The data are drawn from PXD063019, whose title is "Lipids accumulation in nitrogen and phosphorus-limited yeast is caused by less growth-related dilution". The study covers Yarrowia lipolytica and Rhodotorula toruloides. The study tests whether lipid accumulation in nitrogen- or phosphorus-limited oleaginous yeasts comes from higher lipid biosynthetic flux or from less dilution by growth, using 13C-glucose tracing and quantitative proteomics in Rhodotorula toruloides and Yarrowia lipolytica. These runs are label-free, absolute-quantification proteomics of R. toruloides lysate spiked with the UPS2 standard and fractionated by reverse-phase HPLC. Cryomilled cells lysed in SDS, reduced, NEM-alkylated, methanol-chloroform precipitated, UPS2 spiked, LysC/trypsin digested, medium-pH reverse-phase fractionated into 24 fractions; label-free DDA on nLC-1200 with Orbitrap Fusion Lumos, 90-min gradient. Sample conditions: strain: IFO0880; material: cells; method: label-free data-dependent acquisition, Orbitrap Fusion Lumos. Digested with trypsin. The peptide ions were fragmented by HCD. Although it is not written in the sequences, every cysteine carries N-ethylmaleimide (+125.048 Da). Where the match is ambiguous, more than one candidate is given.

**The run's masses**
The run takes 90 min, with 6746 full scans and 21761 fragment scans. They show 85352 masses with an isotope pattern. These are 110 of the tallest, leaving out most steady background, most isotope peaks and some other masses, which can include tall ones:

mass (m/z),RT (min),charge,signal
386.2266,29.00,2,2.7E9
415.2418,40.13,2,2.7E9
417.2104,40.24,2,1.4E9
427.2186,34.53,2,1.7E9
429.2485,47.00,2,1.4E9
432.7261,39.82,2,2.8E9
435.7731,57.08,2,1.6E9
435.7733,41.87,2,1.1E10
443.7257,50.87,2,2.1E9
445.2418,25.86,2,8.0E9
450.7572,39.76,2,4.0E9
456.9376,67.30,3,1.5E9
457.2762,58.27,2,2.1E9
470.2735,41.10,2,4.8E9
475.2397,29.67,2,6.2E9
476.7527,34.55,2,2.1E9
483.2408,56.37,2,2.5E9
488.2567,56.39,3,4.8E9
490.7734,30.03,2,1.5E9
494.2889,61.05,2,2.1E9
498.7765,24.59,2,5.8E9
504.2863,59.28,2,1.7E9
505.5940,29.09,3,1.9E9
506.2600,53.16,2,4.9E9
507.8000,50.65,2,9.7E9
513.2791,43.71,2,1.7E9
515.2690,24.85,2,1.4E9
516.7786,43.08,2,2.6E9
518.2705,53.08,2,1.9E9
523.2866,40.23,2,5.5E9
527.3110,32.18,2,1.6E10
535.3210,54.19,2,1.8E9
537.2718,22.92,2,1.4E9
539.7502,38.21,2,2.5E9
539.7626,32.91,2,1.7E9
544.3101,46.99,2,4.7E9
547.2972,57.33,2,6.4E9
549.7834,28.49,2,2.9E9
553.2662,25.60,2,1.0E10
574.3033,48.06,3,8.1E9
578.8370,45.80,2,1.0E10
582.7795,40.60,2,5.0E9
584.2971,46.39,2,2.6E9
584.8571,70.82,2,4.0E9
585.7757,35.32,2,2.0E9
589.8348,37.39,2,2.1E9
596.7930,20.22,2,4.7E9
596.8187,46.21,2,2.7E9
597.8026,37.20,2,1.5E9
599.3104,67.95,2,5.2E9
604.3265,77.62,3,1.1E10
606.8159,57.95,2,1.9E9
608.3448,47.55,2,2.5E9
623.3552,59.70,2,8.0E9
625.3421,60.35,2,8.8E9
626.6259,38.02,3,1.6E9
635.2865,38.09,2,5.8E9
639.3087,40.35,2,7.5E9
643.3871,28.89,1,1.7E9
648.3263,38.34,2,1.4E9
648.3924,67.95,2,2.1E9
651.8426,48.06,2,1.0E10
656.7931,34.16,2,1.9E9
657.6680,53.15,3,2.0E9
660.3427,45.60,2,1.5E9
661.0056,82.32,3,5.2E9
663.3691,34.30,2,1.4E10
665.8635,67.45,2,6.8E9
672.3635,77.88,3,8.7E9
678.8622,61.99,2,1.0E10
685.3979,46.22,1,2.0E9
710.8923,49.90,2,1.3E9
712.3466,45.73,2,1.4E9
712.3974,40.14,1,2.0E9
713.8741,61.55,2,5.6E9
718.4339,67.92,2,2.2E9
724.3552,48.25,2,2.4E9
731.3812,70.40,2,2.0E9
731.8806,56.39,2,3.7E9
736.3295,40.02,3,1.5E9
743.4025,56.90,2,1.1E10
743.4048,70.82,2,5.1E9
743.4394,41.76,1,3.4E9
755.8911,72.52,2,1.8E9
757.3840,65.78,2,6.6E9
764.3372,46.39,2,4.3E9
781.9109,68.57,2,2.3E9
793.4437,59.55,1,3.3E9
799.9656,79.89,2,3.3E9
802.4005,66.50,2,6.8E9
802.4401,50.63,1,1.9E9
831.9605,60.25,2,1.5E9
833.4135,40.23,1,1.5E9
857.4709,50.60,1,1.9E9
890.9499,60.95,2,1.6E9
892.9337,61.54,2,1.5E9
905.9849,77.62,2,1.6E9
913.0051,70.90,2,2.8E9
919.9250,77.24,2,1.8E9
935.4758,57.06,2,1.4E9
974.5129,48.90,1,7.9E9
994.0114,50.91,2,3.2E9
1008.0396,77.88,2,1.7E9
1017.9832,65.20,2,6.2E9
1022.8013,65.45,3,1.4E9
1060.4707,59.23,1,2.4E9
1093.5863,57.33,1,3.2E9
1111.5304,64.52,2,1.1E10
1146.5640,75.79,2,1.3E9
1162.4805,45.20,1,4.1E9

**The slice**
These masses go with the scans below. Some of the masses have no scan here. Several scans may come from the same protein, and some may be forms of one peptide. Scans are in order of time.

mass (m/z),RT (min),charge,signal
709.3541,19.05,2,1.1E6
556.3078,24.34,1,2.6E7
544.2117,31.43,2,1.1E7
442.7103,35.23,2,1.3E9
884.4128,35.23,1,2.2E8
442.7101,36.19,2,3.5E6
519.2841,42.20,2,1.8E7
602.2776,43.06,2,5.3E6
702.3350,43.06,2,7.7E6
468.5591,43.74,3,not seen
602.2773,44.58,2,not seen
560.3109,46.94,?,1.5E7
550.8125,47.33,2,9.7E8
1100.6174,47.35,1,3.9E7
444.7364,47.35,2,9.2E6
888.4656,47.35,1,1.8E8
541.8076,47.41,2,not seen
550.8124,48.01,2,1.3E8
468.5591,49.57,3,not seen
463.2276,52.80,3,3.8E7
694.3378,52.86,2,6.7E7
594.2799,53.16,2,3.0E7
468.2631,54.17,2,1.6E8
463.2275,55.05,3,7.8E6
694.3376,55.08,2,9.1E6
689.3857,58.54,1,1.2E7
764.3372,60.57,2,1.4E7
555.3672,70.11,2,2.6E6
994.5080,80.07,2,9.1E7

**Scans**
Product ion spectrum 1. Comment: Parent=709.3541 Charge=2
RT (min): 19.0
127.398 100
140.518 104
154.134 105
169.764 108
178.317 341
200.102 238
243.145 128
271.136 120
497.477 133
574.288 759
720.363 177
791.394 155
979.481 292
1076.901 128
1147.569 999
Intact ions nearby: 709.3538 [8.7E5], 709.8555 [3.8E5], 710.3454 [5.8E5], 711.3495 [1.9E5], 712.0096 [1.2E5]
Putative peptide: AAGAPASTASTSAAAGR, 0.90
Protein: proline--tRNA ligase (FGENESH: predicted gene_16.126, A0A0K3CNM3)
Annotation: 200.102 b3, 243.145 a4, 271.136 b4, 574.288 y13(2+), 720.363 y8, 791.394 y9, 979.481 y11, 1147.569 y13

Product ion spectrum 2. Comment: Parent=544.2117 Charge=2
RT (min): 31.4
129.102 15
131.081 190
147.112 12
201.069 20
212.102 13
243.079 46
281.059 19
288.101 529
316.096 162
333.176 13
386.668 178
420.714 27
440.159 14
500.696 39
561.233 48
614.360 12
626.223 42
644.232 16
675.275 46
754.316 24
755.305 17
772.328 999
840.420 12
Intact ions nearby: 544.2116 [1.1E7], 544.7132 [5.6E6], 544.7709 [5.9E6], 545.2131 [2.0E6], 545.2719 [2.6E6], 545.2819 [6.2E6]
Putative peptide: SCPNCGEK, 0.99
Protein: proline--tRNA ligase (FGENESH: predicted gene_16.126, A0A0K3CNM3)
Annotation: 129.102 y1-H2O, 147.112 y1, 212.102 int. PN, 288.101 a2, 316.096 b2, 333.176 y3, 386.668 y6(2+), 440.159 int. CPN, 500.696 y7(2+), 561.233 y4, 626.223 int. PNCGE, 675.275 y5, 754.316 y6-H2O, 755.305 y6-NH3, 772.328 y6

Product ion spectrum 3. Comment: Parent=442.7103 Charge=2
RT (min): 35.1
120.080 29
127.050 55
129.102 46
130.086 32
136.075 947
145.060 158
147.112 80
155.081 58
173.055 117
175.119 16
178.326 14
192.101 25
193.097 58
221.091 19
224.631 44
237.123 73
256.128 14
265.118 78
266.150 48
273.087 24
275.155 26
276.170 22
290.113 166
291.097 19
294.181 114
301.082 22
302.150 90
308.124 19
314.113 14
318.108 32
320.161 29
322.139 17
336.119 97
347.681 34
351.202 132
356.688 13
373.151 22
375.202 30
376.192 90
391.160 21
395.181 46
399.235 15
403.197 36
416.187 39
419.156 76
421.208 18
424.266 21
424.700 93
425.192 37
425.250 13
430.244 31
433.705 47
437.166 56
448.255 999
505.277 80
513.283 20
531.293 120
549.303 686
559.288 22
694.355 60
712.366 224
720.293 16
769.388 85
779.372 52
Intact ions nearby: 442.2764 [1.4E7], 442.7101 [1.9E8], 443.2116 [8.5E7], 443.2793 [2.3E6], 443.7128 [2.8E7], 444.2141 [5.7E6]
Putative peptide: DGYTPGFK, 0.99
Protein: proline--tRNA ligase (FGENESH: predicted gene_16.126, A0A0K3CNM3)
Annotation: 120.080 imm(F), 129.102 y1-H2O, 130.086 y1-NH3, 136.075 imm(Y), 145.060 a2, 147.112 y1, 155.081 int. PG, 173.055 b2, 193.097 int. GY-CO, 221.091 int. GY, 224.631 y4(2+), 237.123 int. YT-CO, 256.128 int. TPG, 265.118 int. YT, 266.150 y5-H2O(2+), 275.155 y5(2+), 276.170 y2-H2O, 294.181 y2, 302.150 int. PGF, 308.124 a3, 318.108 b3-H2O, 322.139 int. GYT, 336.119 b3, 347.681 y6-H2O(2+), 351.202 y3, 356.688 y6(2+), 376.192 y7-H2O(2+), 403.197 int. TPGF, 419.156 b4-H2O, 430.244 y4-H2O, 433.705 parent-H2O(2+), 437.166 b4, 448.255 y4, 531.293 y5-H2O, 549.303 y5, 694.355 y6-H2O, 712.366 y6, 720.293 b7-H2O, 769.388 y7

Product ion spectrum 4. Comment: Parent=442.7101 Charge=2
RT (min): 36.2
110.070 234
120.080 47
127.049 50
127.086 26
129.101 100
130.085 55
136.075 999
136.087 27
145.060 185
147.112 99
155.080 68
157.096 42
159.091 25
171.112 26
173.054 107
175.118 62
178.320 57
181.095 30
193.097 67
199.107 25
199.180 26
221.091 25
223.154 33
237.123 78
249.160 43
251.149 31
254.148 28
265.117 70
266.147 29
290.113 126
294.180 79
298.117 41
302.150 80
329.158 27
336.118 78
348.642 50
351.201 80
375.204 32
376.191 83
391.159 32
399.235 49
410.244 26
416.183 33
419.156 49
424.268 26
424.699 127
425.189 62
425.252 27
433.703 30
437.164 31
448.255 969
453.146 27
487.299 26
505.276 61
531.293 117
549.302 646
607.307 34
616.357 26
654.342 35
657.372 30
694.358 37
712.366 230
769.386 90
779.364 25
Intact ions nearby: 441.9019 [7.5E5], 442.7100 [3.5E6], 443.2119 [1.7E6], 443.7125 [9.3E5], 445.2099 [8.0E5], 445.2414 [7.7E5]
Same precursor as scan 3. The peaks in common include that scan's b4, y1, y2, y3, y4, y5, y6 and y7.
Putative peptide: DGYTPGFK, 0.99
Protein: proline--tRNA ligase (FGENESH: predicted gene_16.126, A0A0K3CNM3)
Annotation: 120.080 imm(F), 127.086 int. PG-CO, 129.101 y1-H2O, 130.085 y1-NH3, 136.075 imm(Y), 145.060 a2, 147.112 y1, 155.080 int. PG, 171.112 int. TP-CO, 173.054 b2, 181.095 int. TP-H2O, 193.097 int. GY-CO, 199.107 int. TP, 221.091 int. GY, 237.123 int. YT-CO, 265.117 int. YT, 266.147 y5-H2O(2+), 294.180 y2, 302.150 int. PGF, 336.118 b3, 351.201 y3, 376.191 y7-H2O(2+), 419.156 b4-H2O, 433.703 parent-H2O(2+), 437.164 b4, 448.255 y4, 531.293 y5-H2O, 549.302 y5, 694.358 y6-H2O, 712.366 y6, 769.386 y7

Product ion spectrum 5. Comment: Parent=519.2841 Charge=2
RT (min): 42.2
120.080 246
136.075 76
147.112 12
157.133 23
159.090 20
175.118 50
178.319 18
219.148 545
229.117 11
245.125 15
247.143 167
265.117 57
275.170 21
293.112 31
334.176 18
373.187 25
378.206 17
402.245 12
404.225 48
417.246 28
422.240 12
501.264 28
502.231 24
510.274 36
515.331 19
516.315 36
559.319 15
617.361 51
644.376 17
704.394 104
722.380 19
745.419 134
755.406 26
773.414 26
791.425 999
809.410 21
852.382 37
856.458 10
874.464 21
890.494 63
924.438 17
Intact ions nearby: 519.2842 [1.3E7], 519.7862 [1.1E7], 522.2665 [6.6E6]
Putative peptide: FVSSTVLER, 0.99
Protein: proline--tRNA ligase (FGENESH: predicted gene_16.126, A0A0K3CNM3)
Annotation: 120.080 imm(F), 175.118 y1, 219.148 a2, 247.143 b2, 334.176 b3, 417.246 y3, 510.274 parent-H2O(2+), 516.315 y4, 617.361 y5, 704.394 y6, 773.414 y7-H2O, 791.425 y7, 890.494 y8

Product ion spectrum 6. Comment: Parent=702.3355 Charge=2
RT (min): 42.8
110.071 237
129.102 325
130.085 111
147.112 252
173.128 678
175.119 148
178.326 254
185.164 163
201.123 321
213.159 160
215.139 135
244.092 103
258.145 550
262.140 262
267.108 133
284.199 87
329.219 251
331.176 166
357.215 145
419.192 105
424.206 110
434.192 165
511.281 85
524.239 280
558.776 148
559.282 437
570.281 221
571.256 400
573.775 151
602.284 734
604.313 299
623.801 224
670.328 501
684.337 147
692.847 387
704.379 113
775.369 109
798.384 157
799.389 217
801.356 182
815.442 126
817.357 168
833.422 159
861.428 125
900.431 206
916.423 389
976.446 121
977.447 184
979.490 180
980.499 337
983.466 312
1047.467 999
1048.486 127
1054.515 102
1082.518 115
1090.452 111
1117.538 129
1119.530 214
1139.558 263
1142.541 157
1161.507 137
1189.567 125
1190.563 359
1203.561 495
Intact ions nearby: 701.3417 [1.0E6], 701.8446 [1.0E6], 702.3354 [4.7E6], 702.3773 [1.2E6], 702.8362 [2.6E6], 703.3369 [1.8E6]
Putative peptide: SLGVMVM(ox)VHGDDK, 0.85; SLGVM(ox)VMVHGDDK, 0.10
The site of the modification is ambiguous.
Protein: proline--tRNA ligase (FGENESH: predicted gene_16.126, A0A0K3CNM3)
Annotation (top candidate): 110.071 imm(H), 129.102 y1-H2O, 130.085 y1-NH3, 147.112 y1, 173.128 a2, 201.123 b2, 258.145 b3, 262.140 y2, 329.219 a4, 357.215 b4, 434.192 y4, 524.239 y9(2+), 570.281 y11-CH4SO(2+), 571.256 y5, 573.775 y10(2+), 602.284 y11(2+), 670.328 y6, 817.357 y7, 833.422 b8, 916.423 y8, 983.466 y9-CH4SO, 1047.467 y9, 1139.558 y11-CH4SO, 1142.541 b11, 1203.561 y11

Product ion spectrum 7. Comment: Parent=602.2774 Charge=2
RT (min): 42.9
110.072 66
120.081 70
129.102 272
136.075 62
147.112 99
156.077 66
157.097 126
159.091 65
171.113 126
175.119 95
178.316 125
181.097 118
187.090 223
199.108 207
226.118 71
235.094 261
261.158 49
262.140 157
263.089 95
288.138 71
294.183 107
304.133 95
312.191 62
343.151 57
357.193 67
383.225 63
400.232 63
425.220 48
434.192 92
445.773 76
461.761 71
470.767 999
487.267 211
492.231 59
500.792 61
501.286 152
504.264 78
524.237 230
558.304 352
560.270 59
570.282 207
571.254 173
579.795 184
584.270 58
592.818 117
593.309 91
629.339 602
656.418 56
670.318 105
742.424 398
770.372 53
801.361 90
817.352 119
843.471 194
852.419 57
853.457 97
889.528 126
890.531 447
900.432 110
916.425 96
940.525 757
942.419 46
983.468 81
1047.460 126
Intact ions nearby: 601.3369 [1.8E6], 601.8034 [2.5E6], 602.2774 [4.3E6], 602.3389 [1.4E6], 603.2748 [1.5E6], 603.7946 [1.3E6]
Relative to scan 6, the neutral mass is about 200.12 Da lighter. The two peak together, so the shorter may have broken off the longer in the ion source. Shared peaks include that scan's y2, y4, y5, y6, y7, y8, y9 and y9(2+). Moved by the same mass: scan 6's b4 to 157.097 (b2 here), b11 to 942.419 (b9 here).
Putative peptide: GVMVM(ox)VHGDDK, 0.80; GVM(ox)VMVHGDDK, 0.15
The site of the modification is ambiguous.
Protein: proline--tRNA ligase (FGENESH: predicted gene_16.126, A0A0K3CNM3)
Annotation (top candidate): 110.072 imm(H), 129.102 a2, 147.112 y1, 157.097 b2, 262.140 y2, 288.138 b3, 434.192 y4, 524.237 y9(2+), 570.282 parent-CH4SO(2+), 571.254 y5, 670.318 y6, 770.372 b7, 817.352 y7, 852.419 y8-CH4SO, 916.425 y8, 942.419 b9, 983.468 y9-CH4SO, 1047.460 y9

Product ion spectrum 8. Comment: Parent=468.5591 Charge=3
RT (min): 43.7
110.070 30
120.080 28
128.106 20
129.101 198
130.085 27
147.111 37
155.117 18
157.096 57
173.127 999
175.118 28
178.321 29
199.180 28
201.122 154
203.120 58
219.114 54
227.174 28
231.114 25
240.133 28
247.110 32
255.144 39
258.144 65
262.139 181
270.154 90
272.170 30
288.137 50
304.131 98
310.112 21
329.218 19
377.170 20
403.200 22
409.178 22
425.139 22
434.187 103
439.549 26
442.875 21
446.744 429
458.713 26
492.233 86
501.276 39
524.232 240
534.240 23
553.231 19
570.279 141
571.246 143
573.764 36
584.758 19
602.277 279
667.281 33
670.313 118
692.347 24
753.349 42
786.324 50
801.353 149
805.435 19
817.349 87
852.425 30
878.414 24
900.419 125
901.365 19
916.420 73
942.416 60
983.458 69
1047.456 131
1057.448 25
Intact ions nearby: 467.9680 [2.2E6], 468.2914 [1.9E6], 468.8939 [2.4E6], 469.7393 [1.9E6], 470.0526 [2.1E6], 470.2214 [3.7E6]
The same neutral mass as scan 6, at another charge. The peaks in common include that scan's y5, y6, y7, y8, y9, y9(2+), y10(2+) and y11(2+).
Putative peptide: SLGVMVM(ox)VHGDDK, 0.98
Protein: proline--tRNA ligase (FGENESH: predicted gene_16.126, A0A0K3CNM3)
Annotation: 110.070 imm(H), 129.101 y1-H2O, 130.085 y1-NH3, 147.111 y1, 157.096 int. GV, 173.127 a2, 201.122 b2, 203.120 int. VM-CO, 219.114 int. VM(ox)-CO, 231.114 int. VM, 240.133 b3-H2O, 247.110 int. VM(ox), 258.144 b3, 262.139 y2, 288.137 int. GVM, 310.112 int. HGD, 377.170 y3, 409.178 y7(2+), 425.139 int. HGDD, 434.187 y4, 439.549 y12(3+), 458.713 y8(2+), 492.233 y9-CH4SO(2+), 524.232 y9(2+), 553.231 y5-H2O, 570.279 y11-CH4SO(2+), 571.246 y5, 573.764 y10(2+), 602.277 y11(2+), 670.313 y6, 753.349 y7-CH4SO, 817.349 y7, 916.420 y8, 983.458 y9-CH4SO, 1047.456 y9

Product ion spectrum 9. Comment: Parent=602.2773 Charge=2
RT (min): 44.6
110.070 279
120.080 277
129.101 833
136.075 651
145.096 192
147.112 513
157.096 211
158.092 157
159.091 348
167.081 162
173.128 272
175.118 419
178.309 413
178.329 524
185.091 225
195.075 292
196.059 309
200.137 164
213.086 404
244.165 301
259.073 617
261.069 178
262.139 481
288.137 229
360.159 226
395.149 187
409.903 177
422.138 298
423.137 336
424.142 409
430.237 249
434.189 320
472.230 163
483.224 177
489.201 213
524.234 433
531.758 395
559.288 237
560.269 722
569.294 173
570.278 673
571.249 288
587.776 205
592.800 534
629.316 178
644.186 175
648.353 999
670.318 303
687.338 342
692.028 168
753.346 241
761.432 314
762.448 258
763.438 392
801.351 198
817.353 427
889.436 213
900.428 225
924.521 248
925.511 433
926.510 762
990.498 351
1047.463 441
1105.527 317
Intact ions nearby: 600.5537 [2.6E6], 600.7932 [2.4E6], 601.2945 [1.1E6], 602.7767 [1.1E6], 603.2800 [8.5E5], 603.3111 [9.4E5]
Relative to scan 8, this peptide measures about 200.12 Da lighter. Recurring here: scan 8's y1, y2, y4, y5, y6, y7, y9 and y9(2+).
Putative peptide: GVMVM(ox)VHGDDK, 0.95
Protein: proline--tRNA ligase (FGENESH: predicted gene_16.126, A0A0K3CNM3)
Annotation: 110.070 imm(H), 129.101 a2, 147.112 y1, 157.096 b2, 262.139 y2, 288.137 b3, 434.189 y4, 524.234 y9(2+), 570.278 parent-CH4SO(2+), 571.249 y5, 670.318 y6, 817.353 y7, 1047.463 y9

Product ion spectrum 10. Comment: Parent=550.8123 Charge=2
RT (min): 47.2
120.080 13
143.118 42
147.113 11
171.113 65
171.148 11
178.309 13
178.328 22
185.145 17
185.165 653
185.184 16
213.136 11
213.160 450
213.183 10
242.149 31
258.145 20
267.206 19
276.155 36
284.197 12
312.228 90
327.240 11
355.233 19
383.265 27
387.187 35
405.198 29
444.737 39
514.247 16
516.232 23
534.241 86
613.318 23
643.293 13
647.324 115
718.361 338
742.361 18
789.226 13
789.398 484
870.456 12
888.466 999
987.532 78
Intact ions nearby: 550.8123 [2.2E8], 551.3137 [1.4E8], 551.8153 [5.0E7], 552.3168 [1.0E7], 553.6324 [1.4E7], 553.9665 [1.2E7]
Putative peptide: LVVAAIEEEK, 0.99
Protein: proline--tRNA ligase (FGENESH: predicted gene_16.126, A0A0K3CNM3)
Annotation: 143.118 int. VA-CO, 147.113 y1, 171.113 int. VA, 185.165 a2, 213.160 b2, 242.149 int. VAA, 258.145 y2-H2O, 276.155 y2, 312.228 b3, 355.233 int. VAAI, 383.265 b4, 387.187 y3-H2O, 405.198 y3, 444.737 y8(2+), 516.232 y4-H2O, 534.241 y4, 647.324 y5, 718.361 y6, 789.398 y7, 870.456 y8-H2O, 888.466 y8, 987.532 y9

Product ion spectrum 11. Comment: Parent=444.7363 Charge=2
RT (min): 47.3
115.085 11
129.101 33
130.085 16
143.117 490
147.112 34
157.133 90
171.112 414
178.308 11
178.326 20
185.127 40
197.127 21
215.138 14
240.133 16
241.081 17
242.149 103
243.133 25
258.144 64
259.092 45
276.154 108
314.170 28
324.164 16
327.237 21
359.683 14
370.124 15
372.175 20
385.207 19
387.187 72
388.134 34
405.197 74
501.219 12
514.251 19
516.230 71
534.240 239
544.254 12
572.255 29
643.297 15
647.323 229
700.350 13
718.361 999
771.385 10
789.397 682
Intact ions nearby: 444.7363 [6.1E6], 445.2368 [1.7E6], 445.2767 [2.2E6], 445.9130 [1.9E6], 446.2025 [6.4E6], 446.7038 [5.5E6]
Relative to scan 10, the neutral mass is about 212.15 Da lighter. The two peak together, so the shorter may have broken off the longer in the ion source. Recurring here: scan 10's y1, y2, y3, y4, y5, y6 and y7. Shifted by that mass: that scan's b4 to 171.112 (b2 here).
Putative peptide: VAAIEEEK, 0.99
Protein: proline--tRNA ligase (FGENESH: predicted gene_16.126, A0A0K3CNM3)
Annotation: 129.101 y1-H2O, 130.085 y1-NH3, 143.117 a2, 147.112 y1, 157.133 int. AI-CO, 171.112 b2, 185.127 int. AI, 215.138 int. IE-CO, 241.081 int. EE-H2O, 242.149 b3, 243.133 int. IE, 258.144 y2-H2O, 259.092 int. EE, 276.154 y2, 314.170 int. AIE, 324.164 y5(2+), 359.683 y6(2+), 370.124 int. EEE-H2O, 372.175 int. IEE, 385.207 int. AAIE, 387.187 y3-H2O, 388.134 int. EEE, 405.197 y3, 501.219 int. IEEE, 516.230 y4-H2O, 534.240 y4, 647.323 y5, 700.350 y6-H2O, 718.361 y6, 771.385 y7-H2O, 789.397 y7

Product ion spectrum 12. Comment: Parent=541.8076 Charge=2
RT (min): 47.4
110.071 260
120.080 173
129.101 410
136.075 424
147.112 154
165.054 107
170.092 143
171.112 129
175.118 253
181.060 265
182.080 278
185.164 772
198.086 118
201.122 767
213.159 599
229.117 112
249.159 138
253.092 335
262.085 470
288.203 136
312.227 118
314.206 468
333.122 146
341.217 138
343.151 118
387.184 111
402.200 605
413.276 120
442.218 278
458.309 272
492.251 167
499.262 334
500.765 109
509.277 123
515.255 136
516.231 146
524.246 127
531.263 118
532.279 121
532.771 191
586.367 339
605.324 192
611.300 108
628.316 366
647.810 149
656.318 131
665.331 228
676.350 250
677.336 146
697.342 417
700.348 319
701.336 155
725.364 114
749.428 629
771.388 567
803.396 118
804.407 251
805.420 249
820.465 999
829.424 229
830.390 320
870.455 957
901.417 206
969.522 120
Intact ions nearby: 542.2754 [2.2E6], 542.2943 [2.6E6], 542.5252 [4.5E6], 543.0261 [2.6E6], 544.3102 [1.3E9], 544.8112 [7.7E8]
Putative peptide: LVVAAIEEE(-h2o)K, 0.35; LVVAAIEE(-h2o)EK, 0.35; LVVAAIE(-h2o)EEK, 0.20
The site of the modification is ambiguous.
Protein: proline--tRNA ligase (FGENESH: predicted gene_16.126, A0A0K3CNM3)
Annotation (top candidate): 129.101 y1-H2O, 147.112 y1, 185.164 a2, 213.159 b2, 312.227 b3, 341.217 int. VVAA, 387.184 y3, 516.231 y4, 611.300 y5-H2O, 700.348 y6, 771.388 y7, 870.455 y8, 969.522 y9

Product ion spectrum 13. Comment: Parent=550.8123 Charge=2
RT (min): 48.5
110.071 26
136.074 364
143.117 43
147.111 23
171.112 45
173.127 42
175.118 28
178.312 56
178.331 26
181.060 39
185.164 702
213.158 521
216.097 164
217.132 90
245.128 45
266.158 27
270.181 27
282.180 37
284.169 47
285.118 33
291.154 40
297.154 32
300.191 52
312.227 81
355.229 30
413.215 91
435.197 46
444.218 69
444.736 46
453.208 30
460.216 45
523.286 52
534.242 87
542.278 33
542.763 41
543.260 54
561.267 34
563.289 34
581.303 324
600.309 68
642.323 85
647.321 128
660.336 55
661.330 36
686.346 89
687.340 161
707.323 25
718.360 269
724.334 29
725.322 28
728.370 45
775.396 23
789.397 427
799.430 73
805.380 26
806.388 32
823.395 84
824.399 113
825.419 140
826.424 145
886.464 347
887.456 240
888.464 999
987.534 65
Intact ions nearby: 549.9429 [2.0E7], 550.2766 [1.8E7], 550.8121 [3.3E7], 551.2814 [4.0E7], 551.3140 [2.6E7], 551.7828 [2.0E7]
Same precursor as scan 10. Recurring here: that scan's y1, y4, y5, y6, y7, y8, y8(2+) and y9.
Putative peptide: LVVAAIEEEK, 0.99
Protein: proline--tRNA ligase (FGENESH: predicted gene_16.126, A0A0K3CNM3)
Annotation: 143.117 int. VA-CO, 147.111 y1, 171.112 int. VA, 185.164 a2, 213.158 b2, 270.181 int. VVA, 312.227 b3, 444.736 y8(2+), 534.242 y4, 647.321 y5, 718.360 y6, 789.397 y7, 888.464 y8, 987.534 y9
Probable second peptide in the scan: VPAGAYTYPFPAEHK, 3+, precursor 549.94. Ions: 284.169 y2, 413.215 y3, 581.303 y5, 660.336 b7, 728.370 y6, 823.395 b8, 825.419 y7

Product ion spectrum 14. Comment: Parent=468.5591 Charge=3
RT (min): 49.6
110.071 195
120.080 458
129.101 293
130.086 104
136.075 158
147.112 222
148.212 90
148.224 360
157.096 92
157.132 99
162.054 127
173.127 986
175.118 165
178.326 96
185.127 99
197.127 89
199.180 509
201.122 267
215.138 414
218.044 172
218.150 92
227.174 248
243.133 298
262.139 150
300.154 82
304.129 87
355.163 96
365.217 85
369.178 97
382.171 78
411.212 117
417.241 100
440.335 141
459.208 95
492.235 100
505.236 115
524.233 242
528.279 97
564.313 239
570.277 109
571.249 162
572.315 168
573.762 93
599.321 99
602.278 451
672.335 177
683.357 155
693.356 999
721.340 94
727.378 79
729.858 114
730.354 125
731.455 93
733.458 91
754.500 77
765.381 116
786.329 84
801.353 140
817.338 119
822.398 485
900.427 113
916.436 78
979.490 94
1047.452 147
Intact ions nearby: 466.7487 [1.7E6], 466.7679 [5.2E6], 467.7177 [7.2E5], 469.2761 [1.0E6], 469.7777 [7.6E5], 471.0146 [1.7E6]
The same precursor as scan 8, but 6 min later. A modification may sit on another residue here, which would move the fragments between the two sites. Shared peaks include scan 8's b2, y1, y2, y5, y9, y9(2+), y10(2+) and y11(2+).
Putative peptide: SLGVM(ox)VMVHGDDK, 0.95
Protein: proline--tRNA ligase (FGENESH: predicted gene_16.126, A0A0K3CNM3)
Annotation: 110.071 imm(H), 129.101 y1-H2O, 130.086 y1-NH3, 147.112 y1, 173.127 a2, 201.122 b2, 262.139 y2, 304.129 int. GVM(ox), 492.235 y9-CH4SO(2+), 524.233 y9(2+), 570.277 y11-CH4SO(2+), 571.249 y5, 573.762 y10(2+), 602.278 y11(2+), 801.353 y7, 900.427 y8, 1047.452 y9

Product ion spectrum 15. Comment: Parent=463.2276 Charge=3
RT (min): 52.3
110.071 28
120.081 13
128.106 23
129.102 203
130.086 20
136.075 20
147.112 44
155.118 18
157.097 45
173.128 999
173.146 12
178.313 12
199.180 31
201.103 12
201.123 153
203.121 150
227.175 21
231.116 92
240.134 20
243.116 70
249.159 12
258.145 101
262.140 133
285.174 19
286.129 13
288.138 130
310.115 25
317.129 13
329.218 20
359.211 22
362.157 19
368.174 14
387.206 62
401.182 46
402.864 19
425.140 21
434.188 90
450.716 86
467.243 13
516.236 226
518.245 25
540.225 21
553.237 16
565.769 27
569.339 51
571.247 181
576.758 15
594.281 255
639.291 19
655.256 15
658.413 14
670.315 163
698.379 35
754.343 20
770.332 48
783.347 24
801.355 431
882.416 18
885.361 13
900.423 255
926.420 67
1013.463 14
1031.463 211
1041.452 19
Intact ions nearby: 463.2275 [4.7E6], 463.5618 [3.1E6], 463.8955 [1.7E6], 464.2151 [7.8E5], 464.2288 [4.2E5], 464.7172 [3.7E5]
Compared with scan 8, this peptide measures about 15.99 Da lighter. The peaks in common include scan 8's b2, b3, y1, y2, y4, y5 and y6. Shifted by that mass, divided by the ion's charge: scan 8's y7 to 801.355, y7(2+) to 401.182, y8 to 900.423, y8(2+) to 450.716, y9 to 1031.463.
Putative peptide: SLGVMVMVHGDDK, 0.99
Protein: proline--tRNA ligase (FGENESH: predicted gene_16.126, A0A0K3CNM3)
Annotation: 110.071 imm(H), 129.102 y1-H2O, 130.086 y1-NH3, 147.112 y1, 157.097 int. GV, 173.128 a2, 201.123 b2, 203.121 int. VM-CO, 231.116 int. VM, 240.134 b3-H2O, 258.145 b3, 262.140 y2, 286.129 y5(2+), 288.138 int. GVM, 310.115 int. HGD, 362.157 int. MVM, 368.174 int. MVH, 387.206 int. GVMV, 401.182 y7(2+), 425.140 int. HGDD, 434.188 y4, 450.716 y8(2+), 467.243 int. VMVH, 516.236 y9(2+), 553.237 y5-H2O, 565.769 y10(2+), 571.247 y5, 594.281 y11(2+), 670.315 y6, 783.347 y7-H2O, 801.355 y7, 882.416 y8-H2O, 900.423 y8, 1013.463 y9-H2O, 1031.463 y9

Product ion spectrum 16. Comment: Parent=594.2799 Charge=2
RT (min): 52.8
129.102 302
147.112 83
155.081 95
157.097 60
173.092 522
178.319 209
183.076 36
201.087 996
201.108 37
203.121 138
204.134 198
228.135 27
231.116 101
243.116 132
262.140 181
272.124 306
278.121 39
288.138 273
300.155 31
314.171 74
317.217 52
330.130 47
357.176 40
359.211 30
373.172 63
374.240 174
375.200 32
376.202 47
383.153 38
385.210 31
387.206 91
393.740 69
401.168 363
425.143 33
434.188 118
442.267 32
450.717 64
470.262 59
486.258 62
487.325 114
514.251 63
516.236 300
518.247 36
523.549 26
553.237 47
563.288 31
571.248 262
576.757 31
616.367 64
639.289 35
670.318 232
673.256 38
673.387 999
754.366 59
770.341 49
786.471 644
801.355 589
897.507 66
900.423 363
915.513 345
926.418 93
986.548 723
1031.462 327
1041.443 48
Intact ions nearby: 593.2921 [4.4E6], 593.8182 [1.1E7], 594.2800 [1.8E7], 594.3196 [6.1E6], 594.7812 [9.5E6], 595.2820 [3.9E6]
Relative to scan 9, this peptide measures about 15.99 Da lighter. Recurring here: that scan's b2, b3, y1, y2, y4, y5 and y6. Moved by the same mass, divided by the ion's charge: that scan's y7 to 801.355, y9 to 1031.462, y9(2+) to 516.236.
Putative peptide: GVMVMVHGDDK, 0.99
Protein: proline--tRNA ligase (FGENESH: predicted gene_16.126, A0A0K3CNM3)
Annotation: 129.102 a2, 147.112 y1, 157.097 b2, 262.140 y2, 288.138 b3, 359.211 a4, 387.206 b4, 425.143 int. HGDD, 434.188 y4, 450.717 y8(2+), 516.236 y9(2+), 518.247 b5, 553.237 y5-H2O, 571.248 y5, 670.318 y6, 754.366 b7, 801.355 y7, 900.423 y8, 926.418 b9, 1031.462 y9, 1041.443 b10

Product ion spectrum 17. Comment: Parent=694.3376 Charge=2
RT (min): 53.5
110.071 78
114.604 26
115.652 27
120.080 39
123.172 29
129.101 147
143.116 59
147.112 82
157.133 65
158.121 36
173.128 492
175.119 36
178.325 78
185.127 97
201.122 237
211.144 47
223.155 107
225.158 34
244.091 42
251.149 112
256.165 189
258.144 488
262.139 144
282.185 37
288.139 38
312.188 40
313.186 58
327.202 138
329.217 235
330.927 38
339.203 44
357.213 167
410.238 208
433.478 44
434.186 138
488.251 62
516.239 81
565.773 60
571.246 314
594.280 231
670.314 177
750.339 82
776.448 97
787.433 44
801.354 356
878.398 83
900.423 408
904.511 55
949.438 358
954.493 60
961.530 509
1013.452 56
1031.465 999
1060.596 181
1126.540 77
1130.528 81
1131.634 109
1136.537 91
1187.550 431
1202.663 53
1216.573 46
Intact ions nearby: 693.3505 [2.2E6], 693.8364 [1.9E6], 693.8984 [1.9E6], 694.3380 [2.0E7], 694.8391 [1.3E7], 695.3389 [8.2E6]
Same neutral mass as scan 15, in a different charge state. Recurring here: scan 15's y5, y6, y7, y8, y9, y9(2+), y10(2+) and y11(2+).
Putative peptide: SLGVMVMVHGDDK, 0.99
Protein: proline--tRNA ligase (FGENESH: predicted gene_16.126, A0A0K3CNM3)
Annotation: 110.071 imm(H), 129.101 y1-H2O, 147.112 y1, 173.128 a2, 201.122 b2, 258.144 b3, 262.139 y2, 288.139 int. GVM, 329.217 a4, 339.203 b4-H2O, 357.213 b4, 434.186 y4, 488.251 b5, 516.239 y9(2+), 565.773 y10(2+), 571.246 y5, 594.280 y11(2+), 670.314 y6, 801.354 y7, 900.423 y8, 954.493 b9, 1013.452 y9-H2O, 1031.465 y9, 1126.540 b11, 1130.528 y10, 1187.550 y11

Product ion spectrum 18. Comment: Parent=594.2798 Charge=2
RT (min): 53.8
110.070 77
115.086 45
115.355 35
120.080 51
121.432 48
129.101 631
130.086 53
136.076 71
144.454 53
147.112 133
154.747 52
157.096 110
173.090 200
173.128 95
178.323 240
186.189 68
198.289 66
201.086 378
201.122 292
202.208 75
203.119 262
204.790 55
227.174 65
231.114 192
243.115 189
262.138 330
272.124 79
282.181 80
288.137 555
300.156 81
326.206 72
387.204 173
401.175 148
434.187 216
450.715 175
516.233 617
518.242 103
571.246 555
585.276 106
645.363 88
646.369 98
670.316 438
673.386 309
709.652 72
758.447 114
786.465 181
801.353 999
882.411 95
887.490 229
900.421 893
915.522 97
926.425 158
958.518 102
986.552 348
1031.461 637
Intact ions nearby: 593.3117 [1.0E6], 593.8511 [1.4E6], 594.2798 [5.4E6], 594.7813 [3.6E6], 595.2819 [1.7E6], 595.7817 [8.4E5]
Same precursor as scan 16. The peaks in common include that scan's y4, y5, y6, y7, y8, y8(2+), y9 and y9(2+).
Putative peptide: GVMVMVHGDDK, 0.99
Protein: proline--tRNA ligase (FGENESH: predicted gene_16.126, A0A0K3CNM3)
Annotation: 110.070 imm(H), 129.101 a2, 130.086 y1-NH3, 147.112 y1, 157.096 b2, 203.119 int. VM-CO, 231.114 int. VM, 262.138 y2, 288.137 b3, 387.204 b4, 401.175 y7(2+), 434.187 y4, 450.715 y8(2+), 516.233 y9(2+), 518.242 b5, 571.246 y5, 585.276 parent-H2O(2+), 670.316 y6, 801.353 y7, 882.411 y8-H2O, 900.421 y8, 926.425 b9, 1031.461 y9

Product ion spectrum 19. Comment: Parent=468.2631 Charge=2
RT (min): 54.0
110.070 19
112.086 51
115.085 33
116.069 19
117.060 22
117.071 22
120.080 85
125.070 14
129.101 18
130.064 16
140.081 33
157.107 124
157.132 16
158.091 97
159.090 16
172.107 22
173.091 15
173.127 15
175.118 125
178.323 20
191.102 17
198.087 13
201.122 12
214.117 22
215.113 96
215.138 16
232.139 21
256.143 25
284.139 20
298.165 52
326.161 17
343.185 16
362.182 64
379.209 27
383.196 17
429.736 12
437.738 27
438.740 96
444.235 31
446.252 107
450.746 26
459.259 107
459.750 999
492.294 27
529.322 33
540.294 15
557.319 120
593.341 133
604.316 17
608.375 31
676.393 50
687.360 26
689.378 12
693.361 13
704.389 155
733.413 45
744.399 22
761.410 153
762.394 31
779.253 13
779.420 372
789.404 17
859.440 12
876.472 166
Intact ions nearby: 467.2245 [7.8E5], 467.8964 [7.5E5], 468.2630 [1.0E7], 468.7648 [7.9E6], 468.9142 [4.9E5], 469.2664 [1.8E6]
Putative peptide: RWTLFGR, 0.99
Protein: proline--tRNA ligase (FGENESH: predicted gene_16.126, A0A0K3CNM3)
Annotation: 112.086 imm(R-NH3), 120.080 imm(F), 157.107 y1-H2O, 158.091 y1-NH3, 159.090 imm(W), 175.118 y1, 215.113 y2-NH3, 215.138 int. TL, 232.139 y2, 326.161 b2-NH3, 343.185 b2, 362.182 y3-NH3, 379.209 y3, 444.235 b3, 459.259 parent-H2O(2+), 459.750 parent-NH3(2+), 492.294 y4, 529.322 a4, 540.294 b4-NH3, 557.319 b4, 593.341 y5, 676.393 a5, 687.360 b5-NH3, 704.389 b5, 733.413 a6, 761.410 b6, 762.394 y6-NH3, 779.420 y6

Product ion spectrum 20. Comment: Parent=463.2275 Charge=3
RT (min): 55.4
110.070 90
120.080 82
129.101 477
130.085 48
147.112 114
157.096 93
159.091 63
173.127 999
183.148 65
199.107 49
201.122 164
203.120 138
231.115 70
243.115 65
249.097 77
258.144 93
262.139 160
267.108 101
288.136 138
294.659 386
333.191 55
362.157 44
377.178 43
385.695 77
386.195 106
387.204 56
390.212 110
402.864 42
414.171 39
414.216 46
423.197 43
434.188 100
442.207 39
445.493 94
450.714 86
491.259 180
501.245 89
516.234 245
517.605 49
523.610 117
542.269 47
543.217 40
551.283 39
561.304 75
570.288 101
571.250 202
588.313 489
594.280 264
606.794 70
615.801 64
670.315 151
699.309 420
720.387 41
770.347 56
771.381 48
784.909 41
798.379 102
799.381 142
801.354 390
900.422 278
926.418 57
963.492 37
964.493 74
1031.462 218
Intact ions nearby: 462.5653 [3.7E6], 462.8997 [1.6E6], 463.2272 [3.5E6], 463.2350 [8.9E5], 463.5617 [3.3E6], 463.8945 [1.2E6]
The same neutral mass as scan 17, at another charge, but 2 min later. Recurring here: that scan's y4, y5, y6, y7, y8, y9, y9(2+) and y11(2+).
Putative peptide: SLGVMVMVHGDDK, 0.99
Protein: proline--tRNA ligase (FGENESH: predicted gene_16.126, A0A0K3CNM3)
Annotation: 110.070 imm(H), 129.101 y1-H2O, 130.085 y1-NH3, 147.112 y1, 157.096 int. GV, 173.127 a2, 201.122 b2, 203.120 int. VM-CO, 231.115 int. VM, 258.144 b3, 262.139 y2, 288.136 int. GVM, 362.157 int. MVM, 387.204 int. GVMV, 434.188 y4, 450.714 y8(2+), 516.234 y9(2+), 571.250 y5, 594.280 y11(2+), 670.315 y6, 801.354 y7, 900.422 y8, 1031.462 y9

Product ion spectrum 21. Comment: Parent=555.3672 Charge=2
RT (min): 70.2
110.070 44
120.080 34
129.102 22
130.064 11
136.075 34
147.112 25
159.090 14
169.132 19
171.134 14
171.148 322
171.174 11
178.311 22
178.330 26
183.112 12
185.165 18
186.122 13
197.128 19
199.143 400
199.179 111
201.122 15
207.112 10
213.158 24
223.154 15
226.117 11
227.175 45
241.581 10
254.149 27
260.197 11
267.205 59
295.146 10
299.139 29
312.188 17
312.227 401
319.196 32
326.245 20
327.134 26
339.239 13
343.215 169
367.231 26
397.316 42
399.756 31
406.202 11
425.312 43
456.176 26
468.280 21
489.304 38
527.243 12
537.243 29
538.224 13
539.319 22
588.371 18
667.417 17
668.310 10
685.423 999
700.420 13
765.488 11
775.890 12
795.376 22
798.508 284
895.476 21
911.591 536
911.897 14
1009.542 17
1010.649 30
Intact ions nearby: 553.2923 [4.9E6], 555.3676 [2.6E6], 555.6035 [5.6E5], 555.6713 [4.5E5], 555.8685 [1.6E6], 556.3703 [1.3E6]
Putative peptide: VVIIPVGITAK, 0.99
Protein: proline--tRNA ligase (FGENESH: predicted gene_16.126, A0A0K3CNM3)
Annotation: 129.102 y1-H2O, 147.112 y1, 169.132 int. PV-CO, 171.148 a2, 185.165 int. VI-CO, 197.128 int. PV, 199.143 b2, 199.179 int. II-CO, 201.122 y2-NH3, 213.158 int. VI, 227.175 int. II, 254.149 int. PVG, 312.227 b3, 319.196 y3, 326.245 int. VII, 343.215 y7(2+), 367.231 int. IPVG, 397.316 a4, 399.756 y8(2+), 425.312 b4, 468.280 int. PVGIT, 489.304 y5, 539.319 int. PVGITA, 588.371 y6, 667.417 y7-H2O, 685.423 y7, 798.508 y8, 911.591 y9, 1010.649 y10

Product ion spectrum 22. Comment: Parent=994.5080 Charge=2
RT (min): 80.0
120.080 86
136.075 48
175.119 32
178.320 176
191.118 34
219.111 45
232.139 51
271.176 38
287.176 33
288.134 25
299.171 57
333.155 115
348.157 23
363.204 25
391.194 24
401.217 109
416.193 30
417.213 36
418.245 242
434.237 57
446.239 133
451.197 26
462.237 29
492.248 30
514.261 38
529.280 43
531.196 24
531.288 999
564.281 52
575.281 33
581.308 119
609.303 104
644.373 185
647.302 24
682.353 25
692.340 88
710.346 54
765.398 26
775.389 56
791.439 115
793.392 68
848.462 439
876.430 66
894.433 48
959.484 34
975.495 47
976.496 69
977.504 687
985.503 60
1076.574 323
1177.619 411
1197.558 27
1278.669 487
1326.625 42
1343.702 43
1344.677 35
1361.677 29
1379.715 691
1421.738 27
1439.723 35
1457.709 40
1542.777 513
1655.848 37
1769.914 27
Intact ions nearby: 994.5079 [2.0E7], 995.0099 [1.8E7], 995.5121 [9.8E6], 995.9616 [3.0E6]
Putative peptide: FAGGLYTTTVEGFIPTTGR, 0.99
Protein: proline--tRNA ligase (FGENESH: predicted gene_16.126, A0A0K3CNM3)
Annotation: 120.080 imm(F), 136.075 imm(Y), 175.119 y1, 191.118 a2, 219.111 b2, 232.139 y2, 299.171 int. AGGL, 333.155 b4, 417.213 y4-NH3, 418.245 a5, 434.237 y4, 446.239 b5, 514.261 y5-NH3, 531.288 y5, 581.308 a6, 609.303 b6, 644.373 y6, 682.353 a7, 692.340 b7-H2O, 710.346 b7, 791.439 y7, 793.392 b8-H2O, 848.462 y8, 894.433 b9-H2O, 959.484 y9-H2O, 977.504 y9, 985.503 parent-H2O(2+), 1076.574 y10, 1177.619 y11, 1278.669 y12, 1326.625 b13-H2O, 1379.715 y13, 1439.723 b14-H2O, 1542.777 y14, 1769.914 y17

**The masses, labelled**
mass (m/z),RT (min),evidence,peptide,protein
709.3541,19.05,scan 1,AAGAPASTASTSAAAGR,proline--tRNA ligase (A0A0K3CNM3)
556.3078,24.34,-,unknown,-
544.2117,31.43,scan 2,SCPNCGEK,proline--tRNA ligase (A0A0K3CNM3)
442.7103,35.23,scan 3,DGYTPGFK,proline--tRNA ligase (A0A0K3CNM3)
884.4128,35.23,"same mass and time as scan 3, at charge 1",DGYTPGFK,proline--tRNA ligase (A0A0K3CNM3)
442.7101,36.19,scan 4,DGYTPGFK,proline--tRNA ligase (A0A0K3CNM3)
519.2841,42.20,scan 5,FVSSTVLER,proline--tRNA ligase (A0A0K3CNM3)
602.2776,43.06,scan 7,GVMVM(ox)VHGDDK (site uncertain),proline--tRNA ligase (A0A0K3CNM3)
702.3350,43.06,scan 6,SLGVMVM(ox)VHGDDK (site uncertain),proline--tRNA ligase (A0A0K3CNM3)
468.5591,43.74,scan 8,SLGVMVM(ox)VHGDDK,proline--tRNA ligase (A0A0K3CNM3)
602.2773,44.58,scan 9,GVMVM(ox)VHGDDK,proline--tRNA ligase (A0A0K3CNM3)
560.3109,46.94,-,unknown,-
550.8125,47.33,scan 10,LVVAAIEEEK,proline--tRNA ligase (A0A0K3CNM3)
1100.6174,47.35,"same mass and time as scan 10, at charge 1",LVVAAIEEEK,proline--tRNA ligase (A0A0K3CNM3)
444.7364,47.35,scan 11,VAAIEEEK,proline--tRNA ligase (A0A0K3CNM3)
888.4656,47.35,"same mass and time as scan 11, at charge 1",VAAIEEEK,proline--tRNA ligase (A0A0K3CNM3)
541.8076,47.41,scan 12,LVVAAIEEE(-h2o)K (site uncertain),proline--tRNA ligase (A0A0K3CNM3)
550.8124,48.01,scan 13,LVVAAIEEEK,proline--tRNA ligase (A0A0K3CNM3)
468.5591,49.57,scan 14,SLGVM(ox)VMVHGDDK,proline--tRNA ligase (A0A0K3CNM3)
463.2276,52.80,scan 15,SLGVMVMVHGDDK,proline--tRNA ligase (A0A0K3CNM3)
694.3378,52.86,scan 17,SLGVMVMVHGDDK,proline--tRNA ligase (A0A0K3CNM3)
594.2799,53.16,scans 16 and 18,GVMVMVHGDDK,proline--tRNA ligase (A0A0K3CNM3)
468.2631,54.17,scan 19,RWTLFGR,proline--tRNA ligase (A0A0K3CNM3)
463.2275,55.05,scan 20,SLGVMVMVHGDDK,proline--tRNA ligase (A0A0K3CNM3)
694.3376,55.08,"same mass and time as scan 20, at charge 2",SLGVMVMVHGDDK,proline--tRNA ligase (A0A0K3CNM3)
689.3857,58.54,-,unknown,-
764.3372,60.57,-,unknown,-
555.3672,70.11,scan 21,VVIIPVGITAK,proline--tRNA ligase (A0A0K3CNM3)
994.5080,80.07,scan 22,FAGGLYTTTVEGFIPTTGR,proline--tRNA ligase (A0A0K3CNM3)

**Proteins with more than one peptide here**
- Scans 1, 2, 3, 4, 5, 6, 7, 8, 9, 10, 11, 12, 13, 14, 15, 16, 17, 18, 19, 20, 21 and 22: 11 peptides of proline--tRNA ligase (FGENESH: predicted gene_16.126, A0A0K3CNM3). These scans cover residues 52-61, 177-193, 275-283, 410-428, 474-486, 499-509, 542-549, 693-700 and 703-709 of its 711 residues.